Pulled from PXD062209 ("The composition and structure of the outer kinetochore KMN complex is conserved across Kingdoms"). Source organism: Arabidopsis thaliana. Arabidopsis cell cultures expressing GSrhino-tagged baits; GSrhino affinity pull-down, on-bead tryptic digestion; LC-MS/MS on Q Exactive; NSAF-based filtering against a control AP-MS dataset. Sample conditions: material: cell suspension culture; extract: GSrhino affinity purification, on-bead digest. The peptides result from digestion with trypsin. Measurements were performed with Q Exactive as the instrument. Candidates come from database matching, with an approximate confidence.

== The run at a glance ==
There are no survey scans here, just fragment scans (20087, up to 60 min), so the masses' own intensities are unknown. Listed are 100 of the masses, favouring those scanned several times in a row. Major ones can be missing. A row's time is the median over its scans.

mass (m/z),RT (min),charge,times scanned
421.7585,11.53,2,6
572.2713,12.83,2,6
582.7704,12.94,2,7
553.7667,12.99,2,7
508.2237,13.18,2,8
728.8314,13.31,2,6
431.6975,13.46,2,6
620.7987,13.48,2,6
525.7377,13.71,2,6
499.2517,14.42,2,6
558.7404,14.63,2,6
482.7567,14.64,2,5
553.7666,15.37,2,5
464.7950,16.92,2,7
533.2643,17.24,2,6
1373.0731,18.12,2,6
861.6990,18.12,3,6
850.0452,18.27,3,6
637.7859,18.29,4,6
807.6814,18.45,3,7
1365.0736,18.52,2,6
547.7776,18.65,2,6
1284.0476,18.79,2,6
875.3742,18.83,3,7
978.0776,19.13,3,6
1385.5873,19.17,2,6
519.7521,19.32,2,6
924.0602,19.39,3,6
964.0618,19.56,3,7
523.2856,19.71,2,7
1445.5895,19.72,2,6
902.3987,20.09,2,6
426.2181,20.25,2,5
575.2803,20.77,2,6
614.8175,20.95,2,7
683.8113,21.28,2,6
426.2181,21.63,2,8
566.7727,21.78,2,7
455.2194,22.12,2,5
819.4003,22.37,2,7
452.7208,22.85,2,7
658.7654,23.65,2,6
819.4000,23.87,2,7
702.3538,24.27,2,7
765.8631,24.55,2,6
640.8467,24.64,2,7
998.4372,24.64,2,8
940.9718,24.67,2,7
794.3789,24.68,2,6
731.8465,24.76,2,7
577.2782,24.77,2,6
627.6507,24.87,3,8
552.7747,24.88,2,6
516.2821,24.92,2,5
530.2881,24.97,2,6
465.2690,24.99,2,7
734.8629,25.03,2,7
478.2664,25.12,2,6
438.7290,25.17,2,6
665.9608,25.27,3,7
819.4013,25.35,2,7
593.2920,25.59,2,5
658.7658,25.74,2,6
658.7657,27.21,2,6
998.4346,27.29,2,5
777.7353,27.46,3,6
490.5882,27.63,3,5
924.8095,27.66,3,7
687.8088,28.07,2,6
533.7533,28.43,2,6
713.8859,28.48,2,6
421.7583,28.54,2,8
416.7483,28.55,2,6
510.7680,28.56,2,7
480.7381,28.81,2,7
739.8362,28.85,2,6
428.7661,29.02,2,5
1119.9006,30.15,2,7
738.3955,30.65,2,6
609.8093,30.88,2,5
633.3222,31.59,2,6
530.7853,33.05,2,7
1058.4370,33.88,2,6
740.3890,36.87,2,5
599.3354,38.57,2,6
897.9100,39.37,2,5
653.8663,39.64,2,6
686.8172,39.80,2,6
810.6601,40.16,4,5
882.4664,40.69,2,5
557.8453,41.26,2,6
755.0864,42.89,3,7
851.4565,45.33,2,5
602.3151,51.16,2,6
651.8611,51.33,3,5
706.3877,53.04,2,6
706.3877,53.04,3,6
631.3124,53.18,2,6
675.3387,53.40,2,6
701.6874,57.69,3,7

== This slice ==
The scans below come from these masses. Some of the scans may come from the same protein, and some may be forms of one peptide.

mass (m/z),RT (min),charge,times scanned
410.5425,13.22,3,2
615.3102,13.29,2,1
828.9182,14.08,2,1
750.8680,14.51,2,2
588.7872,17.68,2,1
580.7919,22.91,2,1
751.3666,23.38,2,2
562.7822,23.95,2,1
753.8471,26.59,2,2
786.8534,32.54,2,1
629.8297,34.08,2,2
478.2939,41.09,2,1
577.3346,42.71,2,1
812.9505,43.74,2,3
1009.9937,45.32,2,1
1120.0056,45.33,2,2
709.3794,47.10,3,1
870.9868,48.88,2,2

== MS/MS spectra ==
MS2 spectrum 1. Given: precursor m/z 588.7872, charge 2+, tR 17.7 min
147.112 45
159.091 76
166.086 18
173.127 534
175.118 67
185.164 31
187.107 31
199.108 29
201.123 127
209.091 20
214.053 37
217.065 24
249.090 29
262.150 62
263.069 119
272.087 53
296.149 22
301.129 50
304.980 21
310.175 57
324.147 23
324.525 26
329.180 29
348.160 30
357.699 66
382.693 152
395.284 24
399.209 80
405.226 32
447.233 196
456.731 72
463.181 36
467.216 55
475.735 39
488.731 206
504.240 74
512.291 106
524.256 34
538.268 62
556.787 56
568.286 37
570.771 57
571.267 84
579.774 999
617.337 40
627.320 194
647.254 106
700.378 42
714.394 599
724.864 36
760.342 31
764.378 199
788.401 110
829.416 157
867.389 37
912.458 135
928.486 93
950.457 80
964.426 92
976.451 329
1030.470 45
Interpretation: TVM[+15.9949]DPAVHYK, 99%
Assigned peaks: y1 at 147.112, a2 at 173.127, b2 at 201.123, int. M[+15.9949]D at 263.069, int. HY at 301.129, y2 at 310.175, b3 at 348.160, y6++ at 357.699, int. PAVH at 405.226, y3 at 447.233, y8-CH4SO++ at 456.731, b4 at 463.181, y8++ at 488.731, y9++ at 538.268, precursor-CH4SO++ at 556.787, int. PAVHY at 568.286, precursor-H2O++ at 579.774, y5 at 617.337, y6 at 714.394, y7 at 829.416, b8 at 867.389, y8-CH4SO at 912.458, y8 at 976.451, b9 at 1030.470
Further peaks fit a co-eluting peptide: EPWHDIHSR (2+, m/z 588.78): y1 at 175.118, y2 at 262.150, y3 at 399.209, y4 at 512.291, y5 at 627.320, y6 at 764.378, y7 at 950.457

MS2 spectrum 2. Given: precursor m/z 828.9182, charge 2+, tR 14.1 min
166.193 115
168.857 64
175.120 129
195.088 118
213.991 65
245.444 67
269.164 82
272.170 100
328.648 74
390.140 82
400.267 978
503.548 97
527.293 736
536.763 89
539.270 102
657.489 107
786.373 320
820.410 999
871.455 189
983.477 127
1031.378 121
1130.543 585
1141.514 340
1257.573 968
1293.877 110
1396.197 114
Interpretation: RVVGDGSDVQEDKPR, 90%
Assigned peaks: y1 at 175.120, y2 at 272.170, y3 at 400.267, b5 at 527.293, b8 at 786.373, precursor-NH3++ at 820.410, y7 at 871.455, y10 at 1130.543, b12 at 1257.573

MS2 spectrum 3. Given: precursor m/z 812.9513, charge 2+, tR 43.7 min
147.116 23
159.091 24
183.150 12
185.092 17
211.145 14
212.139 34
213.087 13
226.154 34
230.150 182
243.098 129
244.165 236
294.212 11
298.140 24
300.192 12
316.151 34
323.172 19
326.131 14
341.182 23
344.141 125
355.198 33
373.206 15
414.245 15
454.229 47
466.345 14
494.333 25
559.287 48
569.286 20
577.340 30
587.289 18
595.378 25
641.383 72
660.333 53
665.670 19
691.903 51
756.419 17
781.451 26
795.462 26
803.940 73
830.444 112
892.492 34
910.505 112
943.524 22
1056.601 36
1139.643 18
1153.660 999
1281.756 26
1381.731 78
Interpretation: [+42.0106]-AETKPLIGLTWEPK, 99%
Assigned peaks: imm(W) at 159.091, int. PL-CO at 183.150, int. PL at 211.145, int. TK-H2O at 212.139, y2-H2O at 226.154, int. TK at 230.150, b2 at 243.098, y2 at 244.165, a3 at 316.151, b3-H2O at 326.131, b3 at 344.141, y3-H2O at 355.198, y3 at 373.206, b4-H2O at 454.229, int. PLIGL at 494.333, y4 at 559.287, b5 at 569.286, y10++ at 577.340, int. PLIGLT at 595.378, y11++ at 641.383, y5 at 660.333, y12++ at 691.903, y13++ at 756.419, b7 at 795.462, precursor-H2O++ at 803.940, y7 at 830.444, y8 at 943.524, y9 at 1056.601, y10 at 1153.660, y11 at 1281.756, b12 at 1381.731

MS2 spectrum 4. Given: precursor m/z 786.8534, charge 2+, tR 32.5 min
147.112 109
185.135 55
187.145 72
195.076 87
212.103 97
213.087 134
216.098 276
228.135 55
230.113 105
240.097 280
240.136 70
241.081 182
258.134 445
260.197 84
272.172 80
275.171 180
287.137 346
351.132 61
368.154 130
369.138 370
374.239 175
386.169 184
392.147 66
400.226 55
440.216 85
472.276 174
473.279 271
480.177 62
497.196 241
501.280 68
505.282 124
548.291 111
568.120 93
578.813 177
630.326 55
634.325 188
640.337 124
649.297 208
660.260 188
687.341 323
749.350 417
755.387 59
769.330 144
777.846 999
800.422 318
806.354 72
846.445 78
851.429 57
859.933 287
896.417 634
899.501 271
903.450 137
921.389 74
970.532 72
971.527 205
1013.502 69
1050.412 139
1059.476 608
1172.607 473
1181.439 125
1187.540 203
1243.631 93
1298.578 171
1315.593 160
Interpretation: QEQQYFDEMVQK, 99%
Assigned peaks: y1 at 147.112, int. VQ at 228.135, a2 at 230.113, b2-H2O at 240.097, b2-NH3 at 241.081, y2 at 275.171, b3-H2O at 368.154, b3-NH3 at 369.138, y3 at 374.239, b3 at 386.169, int. FDE at 392.147, b4-NH3 at 497.196, y4 at 505.282, y5 at 634.325, y10-H2O++ at 649.297, b5-NH3 at 660.260, y6 at 749.350, precursor-H2O++ at 777.846, b6-H2O at 806.354, y7 at 896.417, b7-H2O at 921.389, b8-H2O at 1050.412, y8 at 1059.476, b9-H2O at 1181.439, y9 at 1187.540, y10-NH3 at 1298.578, y10 at 1315.593
Further peaks fit a co-eluting peptide: TNALNSAVLGETQPR (2+, m/z 785.91): b2 at 216.098, y2 at 272.172, b3 at 287.137, y4 at 501.280, y6 at 687.341, y7 at 800.422, y9 at 970.532

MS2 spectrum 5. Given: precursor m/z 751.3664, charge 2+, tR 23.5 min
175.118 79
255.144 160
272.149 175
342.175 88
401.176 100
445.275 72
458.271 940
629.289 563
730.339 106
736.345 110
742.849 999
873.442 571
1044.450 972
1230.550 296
Interpretation: RDELDSNVDVSPR, 90%
Assigned peaks: y1 at 175.118, y2-NH3 at 255.144, y3-NH3 at 342.175, b3 at 401.176, y4 at 458.271, b5 at 629.289, precursor-NH3++ at 742.849, y8 at 873.442, b9 at 1044.450, b11 at 1230.550

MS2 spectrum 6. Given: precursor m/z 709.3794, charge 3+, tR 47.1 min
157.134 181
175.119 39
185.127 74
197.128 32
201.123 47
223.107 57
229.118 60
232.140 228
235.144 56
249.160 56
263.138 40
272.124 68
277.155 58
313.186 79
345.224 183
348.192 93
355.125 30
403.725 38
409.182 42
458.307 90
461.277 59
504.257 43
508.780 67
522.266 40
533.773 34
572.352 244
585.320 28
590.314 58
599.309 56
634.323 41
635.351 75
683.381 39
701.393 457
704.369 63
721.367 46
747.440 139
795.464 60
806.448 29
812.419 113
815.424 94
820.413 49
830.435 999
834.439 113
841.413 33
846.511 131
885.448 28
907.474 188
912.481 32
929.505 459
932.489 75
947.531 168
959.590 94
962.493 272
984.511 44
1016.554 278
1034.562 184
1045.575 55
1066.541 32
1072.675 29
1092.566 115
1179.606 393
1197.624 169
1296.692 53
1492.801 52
Interpretation: AIQPSHSILSYVEENLLGR, 99%
Assigned peaks: a2 at 157.134, y1 at 175.119, b2 at 185.127, int. SI at 201.123, int. VE at 229.118, y2 at 232.140, int. YV-CO at 235.144, int. YV at 263.138, b3 at 313.186, y3 at 345.224, int. PSHS at 409.182, y4 at 458.307, b10-H2O++ at 508.780, int. PSHSI at 522.266, y5 at 572.352, b11++ at 599.309, b6 at 634.323, int. PSHSIL at 635.351, y6-H2O at 683.381, y6 at 701.393, b13-H2O++ at 704.369, b7 at 721.367, a8 at 806.448, y7-H2O at 812.419, y14++ at 815.424, y7 at 830.435, b8 at 834.439, y16++ at 907.474, y8-NH3 at 912.481, y8 at 929.505, b9 at 947.531, y17-H2O++ at 962.493, b10-H2O at 1016.554, b10 at 1034.562, y9 at 1092.566, y10 at 1179.606, b11 at 1197.624, b12 at 1296.692, y13 at 1492.801

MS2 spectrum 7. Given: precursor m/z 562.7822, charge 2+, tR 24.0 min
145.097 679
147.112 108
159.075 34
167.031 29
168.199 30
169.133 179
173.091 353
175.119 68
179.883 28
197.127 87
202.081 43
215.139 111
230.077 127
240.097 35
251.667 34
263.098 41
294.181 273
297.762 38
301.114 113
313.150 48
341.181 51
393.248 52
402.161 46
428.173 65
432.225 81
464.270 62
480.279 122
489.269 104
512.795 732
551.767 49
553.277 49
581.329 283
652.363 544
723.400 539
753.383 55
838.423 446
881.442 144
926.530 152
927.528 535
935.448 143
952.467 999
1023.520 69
Interpretation: TANDAATSVFK, 99%
Assigned peaks: a2 at 145.097, y1 at 147.112, b2 at 173.091, int. ND-CO at 202.081, int. ND at 230.077, y2 at 294.181, int. AND at 301.114, y3 at 393.248, b4 at 402.161, y4 at 480.279, y5 at 581.329, y6 at 652.363, y7 at 723.400, y8 at 838.423, y9-NH3 at 935.448, y9 at 952.467

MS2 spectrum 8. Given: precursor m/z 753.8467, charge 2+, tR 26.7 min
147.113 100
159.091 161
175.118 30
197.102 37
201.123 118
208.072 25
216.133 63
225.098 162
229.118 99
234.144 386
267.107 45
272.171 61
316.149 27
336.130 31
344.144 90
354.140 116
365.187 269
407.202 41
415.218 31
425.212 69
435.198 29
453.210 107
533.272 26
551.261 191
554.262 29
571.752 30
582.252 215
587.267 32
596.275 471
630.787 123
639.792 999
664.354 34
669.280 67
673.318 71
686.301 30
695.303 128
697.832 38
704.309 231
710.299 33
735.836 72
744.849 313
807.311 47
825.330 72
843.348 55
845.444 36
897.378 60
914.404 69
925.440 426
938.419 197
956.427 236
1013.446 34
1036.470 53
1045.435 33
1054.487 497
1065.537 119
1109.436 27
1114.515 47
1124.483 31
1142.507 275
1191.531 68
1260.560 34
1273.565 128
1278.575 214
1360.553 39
Interpretation: VESHESSSLWMSK, 99%
Assigned peaks: y1 at 147.113, imm(W) at 159.091, int. SH-CO at 197.102, a2 at 201.123, y2-H2O at 216.133, int. SH at 225.098, b2 at 229.118, y2 at 234.144, int. HE at 267.107, b3 at 316.149, int. ESH-H2O at 336.130, int. ESH at 354.140, y3 at 365.187, a4 at 425.212, b4-H2O at 435.198, b4 at 453.210, y4 at 551.261, b10++ at 571.752, b5 at 582.252, y10-H2O++ at 587.267, y10++ at 596.275, y11-H2O++ at 630.787, y11++ at 639.792, y5 at 664.354, b6 at 669.280, y12-H2O++ at 695.303, y12++ at 704.309, precursor-H2O++ at 744.849, b8-H2O at 825.330, b8 at 843.348, y8 at 925.440, b9-H2O at 938.419, b9 at 956.427, y9-H2O at 1036.470, y9 at 1054.487, a10 at 1114.515, b10-H2O at 1124.483, b10 at 1142.507, y10 at 1191.531, y11-H2O at 1260.560, b11 at 1273.565, y11 at 1278.575

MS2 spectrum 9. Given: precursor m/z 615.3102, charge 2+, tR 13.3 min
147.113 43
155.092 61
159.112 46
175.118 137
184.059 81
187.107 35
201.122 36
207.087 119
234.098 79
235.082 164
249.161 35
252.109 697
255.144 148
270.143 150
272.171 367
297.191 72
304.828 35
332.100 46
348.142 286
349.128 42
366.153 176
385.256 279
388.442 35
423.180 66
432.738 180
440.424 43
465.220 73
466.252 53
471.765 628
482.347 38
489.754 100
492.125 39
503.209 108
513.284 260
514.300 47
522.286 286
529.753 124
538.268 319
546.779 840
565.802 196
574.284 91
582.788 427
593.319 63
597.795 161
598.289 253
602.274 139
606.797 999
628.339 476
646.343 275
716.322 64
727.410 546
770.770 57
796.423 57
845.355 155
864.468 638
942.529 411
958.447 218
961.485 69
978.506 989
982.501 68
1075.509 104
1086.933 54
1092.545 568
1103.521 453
Interpretation: HNNHVNEIPR, 99%
Assigned peaks: y1 at 175.118, b2-H2O at 234.098, b2-NH3 at 235.082, b2 at 252.109, y2-NH3 at 255.144, y2 at 272.171, b3-H2O at 348.142, b3-NH3 at 349.128, b3 at 366.153, y3 at 385.256, b7++ at 423.180, y7++ at 432.738, int. NNHV at 465.220, y8++ at 489.754, b4 at 503.209, y4 at 514.300, y9-NH3++ at 538.268, y9++ at 546.779, a5 at 574.284, b5 at 602.274, precursor-NH3++ at 606.797, y5 at 628.339, b6 at 716.322, y6 at 727.410, b7 at 845.355, y7 at 864.468, b8 at 958.447, y8-NH3 at 961.485, y8 at 978.506, y9-NH3 at 1075.509, y9 at 1092.545

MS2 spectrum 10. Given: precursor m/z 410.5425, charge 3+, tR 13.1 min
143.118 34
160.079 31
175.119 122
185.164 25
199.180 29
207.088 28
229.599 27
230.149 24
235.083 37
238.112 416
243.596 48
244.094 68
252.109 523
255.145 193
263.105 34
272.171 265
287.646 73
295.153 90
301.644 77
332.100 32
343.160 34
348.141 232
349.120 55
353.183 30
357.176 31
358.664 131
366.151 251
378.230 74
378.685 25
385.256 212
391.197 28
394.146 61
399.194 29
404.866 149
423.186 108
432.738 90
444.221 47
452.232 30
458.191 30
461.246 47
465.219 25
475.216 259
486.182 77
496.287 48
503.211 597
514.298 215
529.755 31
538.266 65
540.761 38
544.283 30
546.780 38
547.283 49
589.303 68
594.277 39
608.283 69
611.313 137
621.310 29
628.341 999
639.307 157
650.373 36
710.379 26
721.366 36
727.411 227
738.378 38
The same neutral mass as scan 9, in a different charge state and at about the same time. The peaks in common include that scan's y1, y2, y3, y4, y5, y6, y7++ and y9++.
Interpretation: HNNHVNEIPR, 99%
Assigned peaks: y1 at 175.119, b2-NH3 at 235.083, b4-NH3++ at 243.596, int. NE at 244.094, b2 at 252.109, y2-NH3 at 255.145, y2 at 272.171, b5++ at 301.644, int. VNE at 343.160, b3-H2O at 348.141, int. NEI at 357.176, b6++ at 358.664, b3 at 366.151, y3 at 385.256, precursor-NH3+++ at 404.866, b7++ at 423.186, y7++ at 432.738, int. NNHV at 465.219, a4 at 475.216, b4-NH3 at 486.182, y4-H2O at 496.287, b4 at 503.211, y4 at 514.298, y9-NH3++ at 538.266, y9++ at 546.780, y9++ iso1 at 547.283, y5-NH3 at 611.313, y5 at 628.341, y6-NH3 at 710.379, y6 at 727.411

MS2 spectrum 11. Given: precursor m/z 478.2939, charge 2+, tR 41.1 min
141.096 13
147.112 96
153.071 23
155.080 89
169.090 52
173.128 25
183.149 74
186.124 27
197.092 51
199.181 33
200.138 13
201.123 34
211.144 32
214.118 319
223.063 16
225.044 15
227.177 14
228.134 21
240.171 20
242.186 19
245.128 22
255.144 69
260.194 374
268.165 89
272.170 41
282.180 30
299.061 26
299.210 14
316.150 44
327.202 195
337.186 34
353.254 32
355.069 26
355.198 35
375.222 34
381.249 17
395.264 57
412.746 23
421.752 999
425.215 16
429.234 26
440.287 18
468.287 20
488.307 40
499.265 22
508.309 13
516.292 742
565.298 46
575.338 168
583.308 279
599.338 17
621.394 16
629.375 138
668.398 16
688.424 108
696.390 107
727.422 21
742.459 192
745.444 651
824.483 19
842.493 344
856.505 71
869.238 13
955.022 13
Interpretation: LPGLSLDLK, 99%
Assigned peaks: y1 at 147.112, int. PG at 155.080, int. LS-CO at 173.128, a2 at 183.149, int. LS at 201.123, b2 at 211.144, a3 at 240.171, y2-H2O at 242.186, y2 at 260.194, b3 at 268.165, int. SLD at 316.150, a4 at 353.254, int. PGLS at 355.198, y3 at 375.222, b4 at 381.249, y8-H2O++ at 412.746, y8++ at 421.752, int. LSLD at 429.234, y4 at 488.307, y5 at 575.338, int. PGLSLD at 583.308, a7 at 668.398, y6 at 688.424, b7 at 696.390, y7 at 745.444, y8-H2O at 824.483, y8 at 842.493

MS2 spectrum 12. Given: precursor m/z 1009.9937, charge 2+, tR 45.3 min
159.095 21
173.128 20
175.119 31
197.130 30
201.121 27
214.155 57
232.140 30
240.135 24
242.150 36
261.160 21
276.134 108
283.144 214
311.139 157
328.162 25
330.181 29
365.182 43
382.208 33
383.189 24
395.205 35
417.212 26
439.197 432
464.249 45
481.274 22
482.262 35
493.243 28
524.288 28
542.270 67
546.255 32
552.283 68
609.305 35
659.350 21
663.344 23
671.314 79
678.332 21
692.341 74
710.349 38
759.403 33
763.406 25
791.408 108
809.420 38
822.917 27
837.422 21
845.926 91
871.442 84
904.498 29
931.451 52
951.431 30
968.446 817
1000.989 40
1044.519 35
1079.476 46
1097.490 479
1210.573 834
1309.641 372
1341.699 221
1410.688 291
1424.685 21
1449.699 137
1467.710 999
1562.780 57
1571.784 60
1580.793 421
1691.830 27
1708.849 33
Interpretation: YFQIGTVIEPAEEFYGR, 99%
Assigned peaks: y1 at 175.119, int. QI-CO at 214.155, y2 at 232.140, int. QI at 242.150, int. FQ at 276.134, a2 at 283.144, b2 at 311.139, y3 at 395.205, b3 at 439.197, a4 at 524.288, y4 at 542.270, b4 at 552.283, b5 at 609.305, y5 at 671.314, b6-H2O at 692.341, b6 at 710.349, b7-H2O at 791.408, b7 at 809.420, y15-H2O++ at 845.926, b8-H2O at 904.498, y8 at 968.446, precursor-H2O++ at 1000.989, y9-H2O at 1079.476, y9 at 1097.490, y10 at 1210.573, y11 at 1309.641, y12 at 1410.688, y13-H2O at 1449.699, y13 at 1467.710, y14-H2O at 1562.780, y14 at 1580.793, y15-NH3 at 1691.830, y15 at 1708.849

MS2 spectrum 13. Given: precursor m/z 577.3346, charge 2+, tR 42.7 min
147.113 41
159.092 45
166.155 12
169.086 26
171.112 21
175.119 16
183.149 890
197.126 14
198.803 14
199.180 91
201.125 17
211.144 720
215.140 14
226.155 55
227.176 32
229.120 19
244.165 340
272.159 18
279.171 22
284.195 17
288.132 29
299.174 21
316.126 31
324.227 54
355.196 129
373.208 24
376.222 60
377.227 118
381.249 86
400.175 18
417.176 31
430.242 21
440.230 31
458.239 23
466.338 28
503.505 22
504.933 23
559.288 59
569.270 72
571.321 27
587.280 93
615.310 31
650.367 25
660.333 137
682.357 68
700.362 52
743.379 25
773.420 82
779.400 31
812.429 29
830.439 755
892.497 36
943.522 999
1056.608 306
Against scan 3, the neutral mass is about 471.23 Da lighter. The peaks in common include scan 3's y2, y3, y4, y5, y7, y8 and y9. Moved by the same mass: that scan's b7 to 324.227 (b3 here).
Interpretation: PLIGLTWEPK, 99%
Assigned peaks: y1 at 147.113, imm(W) at 159.092, int. IG at 171.112, a2 at 183.149, int. LI-CO at 199.180, b2 at 211.144, int. LT at 215.140, y2-H2O at 226.155, int. LI at 227.176, y2 at 244.165, int. GLT at 272.159, int. LIG at 284.195, int. TW at 288.132, int. WE at 316.126, b3 at 324.227, y3-H2O at 355.196, y3 at 373.208, b4 at 381.249, int. TWE at 417.176, int. GLTW at 458.239, y4 at 559.288, y5 at 660.333, y6 at 773.420, y7-H2O at 812.429, y7 at 830.439, b8-H2O at 892.497, y8 at 943.522, y9 at 1056.608

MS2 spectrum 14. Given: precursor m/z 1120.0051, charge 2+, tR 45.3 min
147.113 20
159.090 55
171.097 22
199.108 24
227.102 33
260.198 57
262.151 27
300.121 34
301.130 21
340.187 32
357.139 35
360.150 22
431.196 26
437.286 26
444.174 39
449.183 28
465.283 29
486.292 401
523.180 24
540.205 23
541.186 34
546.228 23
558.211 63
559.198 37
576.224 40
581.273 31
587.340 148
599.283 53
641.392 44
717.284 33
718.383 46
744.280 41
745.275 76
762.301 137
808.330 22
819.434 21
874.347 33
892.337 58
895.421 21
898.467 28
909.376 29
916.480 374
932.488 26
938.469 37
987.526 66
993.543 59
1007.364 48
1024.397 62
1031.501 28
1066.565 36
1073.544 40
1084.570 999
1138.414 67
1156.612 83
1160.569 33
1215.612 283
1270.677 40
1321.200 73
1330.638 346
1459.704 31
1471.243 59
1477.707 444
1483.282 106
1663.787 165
Interpretation: DTTGSNWFDMPAPTMTPELK, 99%
Assigned peaks: y1 at 147.113, imm(W) at 159.090, int. PT at 199.108, int. PE at 227.102, y2 at 260.198, b3-H2O at 300.121, int. NW at 301.130, int. PEL at 340.187, b4-H2O at 357.139, int. TGSN at 360.150, int. PTMT at 431.196, b5-H2O at 444.174, int. WFD at 449.183, y4 at 486.292, b6-H2O at 558.211, b6-NH3 at 559.198, b6 at 576.224, y5 at 587.340, int. PAPTMT at 599.283, y6 at 718.383, b7-NH3 at 745.275, b7 at 762.301, y7 at 819.434, y8-H2O at 898.467, b8 at 909.376, y8 at 916.480, y9 at 987.526, b9 at 1024.397, y10-H2O at 1066.565, y10 at 1084.570, b10-NH3 at 1138.414, y11 at 1215.612, y12 at 1330.638, y13-H2O at 1459.704, y13 at 1477.707, y14 at 1663.787

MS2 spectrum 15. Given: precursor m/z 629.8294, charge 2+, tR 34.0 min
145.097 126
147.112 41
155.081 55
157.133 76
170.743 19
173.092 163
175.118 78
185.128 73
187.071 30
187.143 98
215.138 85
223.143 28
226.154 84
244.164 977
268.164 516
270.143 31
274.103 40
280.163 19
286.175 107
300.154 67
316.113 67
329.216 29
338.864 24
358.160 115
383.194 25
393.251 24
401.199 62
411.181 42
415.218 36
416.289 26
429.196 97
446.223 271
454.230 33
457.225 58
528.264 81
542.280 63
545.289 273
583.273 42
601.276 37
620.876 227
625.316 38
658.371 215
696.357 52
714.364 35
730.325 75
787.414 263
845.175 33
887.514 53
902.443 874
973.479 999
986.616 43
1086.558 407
Interpretation: ATLADELVSDPK, 99%
Assigned peaks: a2 at 145.097, y1 at 147.112, b2-H2O at 155.081, int. LA-CO at 157.133, b2 at 173.092, int. LA at 185.128, int. AD at 187.071, int. TL-CO at 187.143, int. TL at 215.138, y2-H2O at 226.154, y2 at 244.164, b3-H2O at 268.164, b3 at 286.175, int. LAD at 300.154, int. ADE at 316.113, int. DEL at 358.160, int. TLAD at 401.199, int. LVSD at 415.218, y4-NH3 at 429.196, y4 at 446.223, b5-H2O at 454.230, int. DELV at 457.225, y5-NH3 at 528.264, y5 at 545.289, b6-H2O at 583.273, b6 at 601.276, y6 at 658.371, b7-H2O at 696.357, b7 at 714.364, y7 at 787.414, y8 at 902.443, y9 at 973.479, y10 at 1086.558

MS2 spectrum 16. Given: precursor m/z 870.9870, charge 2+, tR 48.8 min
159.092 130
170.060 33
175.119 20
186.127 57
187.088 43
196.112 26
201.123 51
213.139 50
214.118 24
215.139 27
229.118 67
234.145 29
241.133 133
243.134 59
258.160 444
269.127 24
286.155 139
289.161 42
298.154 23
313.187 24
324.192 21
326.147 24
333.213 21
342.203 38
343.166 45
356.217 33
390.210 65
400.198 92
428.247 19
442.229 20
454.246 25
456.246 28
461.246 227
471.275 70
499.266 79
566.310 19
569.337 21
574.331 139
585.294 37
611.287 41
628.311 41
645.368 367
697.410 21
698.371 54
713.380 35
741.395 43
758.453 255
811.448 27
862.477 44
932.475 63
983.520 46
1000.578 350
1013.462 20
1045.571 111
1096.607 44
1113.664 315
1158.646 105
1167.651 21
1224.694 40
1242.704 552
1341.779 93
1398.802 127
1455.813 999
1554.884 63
Interpretation: WVGGVELELIAIATGGR, 99%
Assigned peaks: imm(W) at 159.092, y1 at 175.119, int. VE-CO at 201.123, int. VGG at 214.118, int. EL-CO at 215.139, int. VE at 229.118, int. EL at 243.134, a2 at 258.160, b2 at 286.155, y3 at 289.161, int. VGGV at 313.187, int. VEL-H2O at 324.192, int. VEL at 342.203, int. LEL at 356.217, y4 at 390.210, b4 at 400.198, y5 at 461.246, a5 at 471.275, b5 at 499.266, y6 at 574.331, b6 at 628.311, y7 at 645.368, b7 at 741.395, y8 at 758.453, precursor-NH3++ at 862.477, b9 at 983.520, y10 at 1000.578, b10 at 1096.607, y11 at 1113.664, b11 at 1167.651, y12-H2O at 1224.694, y12 at 1242.704, y13 at 1341.779, y14 at 1398.802, y15 at 1455.813, y16 at 1554.884

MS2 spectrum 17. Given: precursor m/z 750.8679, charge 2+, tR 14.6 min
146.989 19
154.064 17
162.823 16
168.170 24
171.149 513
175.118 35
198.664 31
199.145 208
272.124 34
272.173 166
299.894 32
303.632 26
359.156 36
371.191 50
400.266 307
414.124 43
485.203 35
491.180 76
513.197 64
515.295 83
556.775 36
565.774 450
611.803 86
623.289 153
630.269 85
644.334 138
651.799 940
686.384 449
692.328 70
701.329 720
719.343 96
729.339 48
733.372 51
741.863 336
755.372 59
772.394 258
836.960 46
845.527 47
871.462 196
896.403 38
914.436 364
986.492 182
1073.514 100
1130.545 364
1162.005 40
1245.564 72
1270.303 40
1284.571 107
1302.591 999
Against scan 2, the neutral mass is about 156.10 Da lighter. The peaks in common include scan 2's y1, y2, y3, y7 and y10. Moved by the same mass: scan 2's b5 to 371.191 (b4 here), b8 to 630.269 (b7 here).
Interpretation: VVGDGSDVQEDKPR, 99%
Assigned peaks: a2 at 171.149, y1 at 175.118, b2 at 199.145, int. VGD at 272.124, y2 at 272.173, int. GSDV at 359.156, b4 at 371.191, y3 at 400.266, y4 at 515.295, y10-H2O++ at 556.775, y10++ at 565.774, y11++ at 623.289, b7 at 630.269, y5 at 644.334, y12++ at 651.799, y13-H2O++ at 692.328, y13++ at 701.329, b8 at 729.339, precursor-H2O++ at 741.863, y6-NH3 at 755.372, y6 at 772.394, y7 at 871.462, y8 at 986.492, y9 at 1073.514, y10 at 1130.545, y11 at 1245.564, y12-H2O at 1284.571, y12 at 1302.591

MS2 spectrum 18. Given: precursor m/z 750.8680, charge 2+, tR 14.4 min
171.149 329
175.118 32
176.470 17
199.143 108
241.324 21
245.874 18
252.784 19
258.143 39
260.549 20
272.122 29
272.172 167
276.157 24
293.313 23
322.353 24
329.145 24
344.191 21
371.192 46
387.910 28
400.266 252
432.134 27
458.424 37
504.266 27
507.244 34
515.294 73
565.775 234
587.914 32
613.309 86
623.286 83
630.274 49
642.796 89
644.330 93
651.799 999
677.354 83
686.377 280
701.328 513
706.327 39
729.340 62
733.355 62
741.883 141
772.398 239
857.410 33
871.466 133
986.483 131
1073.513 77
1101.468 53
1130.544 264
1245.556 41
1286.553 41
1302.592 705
The same precursor as scan 17 and at about the same time. Shared peaks include that scan's y9, y10, y10++, y11, y11++, y12, y12++ and y13++.
Interpretation: VVGDGSDVQEDKPR, 99%
Assigned peaks: a2 at 171.149, y1 at 175.118, b2 at 199.143, int. VGD at 272.122, y2 at 272.172, int. VGDG at 329.145, b4 at 371.192, y3 at 400.266, y4 at 515.294, y10++ at 565.775, y11++ at 623.286, b7 at 630.274, y12-H2O++ at 642.796, y5 at 644.330, y12++ at 651.799, y13++ at 701.328, b8 at 729.340, y6 at 772.398, b9 at 857.410, y7 at 871.466, y8 at 986.483, y9 at 1073.513, b11 at 1101.468, y10 at 1130.544, y11 at 1245.556, y12 at 1302.592

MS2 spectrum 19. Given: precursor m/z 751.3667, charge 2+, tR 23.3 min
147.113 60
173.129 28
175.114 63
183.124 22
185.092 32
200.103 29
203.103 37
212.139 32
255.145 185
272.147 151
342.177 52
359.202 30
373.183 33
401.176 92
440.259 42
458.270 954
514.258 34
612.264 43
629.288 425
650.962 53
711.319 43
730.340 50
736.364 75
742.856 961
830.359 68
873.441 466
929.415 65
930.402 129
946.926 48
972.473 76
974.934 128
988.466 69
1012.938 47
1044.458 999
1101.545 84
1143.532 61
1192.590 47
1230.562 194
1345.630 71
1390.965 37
Same precursor as scan 5 and at about the same time. Shared peaks include scan 5's b3, b5, b9, b11, y4 and y8.
Interpretation: RDELDSNVDVSPR, 99%
Assigned peaks: int. SP at 185.092, y2-NH3 at 255.145, y3-NH3 at 342.177, y3 at 359.202, a3 at 373.183, b3 at 401.176, y4-H2O at 440.259, y4 at 458.270, b4 at 514.258, b5-NH3 at 612.264, b5 at 629.288, precursor-NH3++ at 742.856, b7 at 830.359, y8 at 873.441, b8 at 929.415, y9 at 988.466, b9 at 1044.458, y10 at 1101.545, b10 at 1143.532, b11 at 1230.562, y12 at 1345.630

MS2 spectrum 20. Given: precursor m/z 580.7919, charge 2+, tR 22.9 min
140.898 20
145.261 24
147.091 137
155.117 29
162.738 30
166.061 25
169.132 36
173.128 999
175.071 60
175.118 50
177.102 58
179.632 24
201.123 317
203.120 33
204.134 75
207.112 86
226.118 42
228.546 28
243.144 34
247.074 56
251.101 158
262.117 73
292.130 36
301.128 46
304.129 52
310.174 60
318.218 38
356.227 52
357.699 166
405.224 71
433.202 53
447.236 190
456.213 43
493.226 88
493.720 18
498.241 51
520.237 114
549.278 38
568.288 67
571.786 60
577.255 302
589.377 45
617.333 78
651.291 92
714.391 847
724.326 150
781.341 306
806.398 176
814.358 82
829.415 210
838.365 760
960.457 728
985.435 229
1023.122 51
Compared with scan 1, this peptide measures about 15.99 Da lighter. Recurring here: that scan's b2, y2, y3, y5, y6, y6++ and y7. Shifted by that mass: scan 1's y8 to 960.457.
Interpretation: TVMDPAVHYK, 99%
Assigned peaks: a2 at 173.128, b2 at 201.123, int. MD at 247.074, int. HY at 301.128, y2 at 310.174, y6++ at 357.699, int. PAVH at 405.224, y3 at 447.236, int. PAVHY at 568.288, precursor-H2O++ at 571.786, y5 at 617.333, y6 at 714.391, y7 at 829.415, y8 at 960.457
Further peaks fit a co-eluting peptide: SSFGGFGSNDGK (2+, m/z 580.25): b2 at 175.071, y2 at 204.134, y4 at 433.202, y5 at 520.237, y6 at 577.255, y7 at 724.326, y8 at 781.341, y9 at 838.365, y10 at 985.435

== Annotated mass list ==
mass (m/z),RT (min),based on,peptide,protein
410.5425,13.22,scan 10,HNNHVNEIPR,hypothetical protein (A0A7G2FNG5)
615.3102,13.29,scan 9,HNNHVNEIPR,hypothetical protein (A0A7G2FNG5)
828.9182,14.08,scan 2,RVVGDGSDVQEDKPR,hypothetical protein (A0A7G2FNG5)
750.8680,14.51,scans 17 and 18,VVGDGSDVQEDKPR,hypothetical protein (A0A7G2FNG5)
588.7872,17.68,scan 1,TVM[+15.9949]DPAVHYK,Fcf2 pre-rRNA processing protein (F4KCY1)
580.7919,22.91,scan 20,TVMDPAVHYK,Fcf2 pre-rRNA processing protein (F4KCY1)
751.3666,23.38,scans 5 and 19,RDELDSNVDVSPR,hypothetical protein (A0A7G2FNG5)
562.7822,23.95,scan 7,TANDAATSVFK,hypothetical protein (A0A7G2FNG5)
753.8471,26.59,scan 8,VESHESSSLWMSK,Fcf2 pre-rRNA processing protein (F4KCY1)
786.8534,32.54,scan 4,QEQQYFDEMVQK,CCT5
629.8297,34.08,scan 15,ATLADELVSDPK,Fcf2 pre-rRNA processing protein (F4KCY1)
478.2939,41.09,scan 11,LPGLSLDLK,a variant or close relative of Fcf2 pre-rRNA processing protein (F4KCY1)
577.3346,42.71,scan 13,PLIGLTWEPK,Fcf2 pre-rRNA processing protein (F4KCY1)
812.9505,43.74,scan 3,[+42.0106]-AETKPLIGLTWEPK,Fcf2 pre-rRNA processing protein (F4KCY1)
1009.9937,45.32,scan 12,YFQIGTVIEPAEEFYGR,Fcf2 pre-rRNA processing protein (F4KCY1)
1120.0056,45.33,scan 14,DTTGSNWFDMPAPTMTPELK,Fcf2 pre-rRNA processing protein (F4KCY1)
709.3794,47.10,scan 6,AIQPSHSILSYVEENLLGR,hypothetical protein (A0A7G2FNG5)
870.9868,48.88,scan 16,WVGGVELELIAIATGGR,CCT5

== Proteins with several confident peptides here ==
- Scans 1, 3, 8, 11, 12, 13, 14, 15 and 20: 8 peptides of Fcf2 pre-rRNA processing protein (At5g30495, F4KCY1) or of its close relatives.
- Scans 2, 5, 6, 7, 9, 10, 17, 18 and 19: 6 peptides of hypothetical protein (AT9943_LOCUS22506, A0A7G2FNG5). These scans cover residues 63-72, 90-100, 117-129, 148-162 and 211-229 of its 540 residues.
- Scans 4 and 16: 2 peptides of T-complex protein 1 subunit epsilon (CCT5, O04450). These scans cover residues 276-287 and 320-336 of its 535 residues.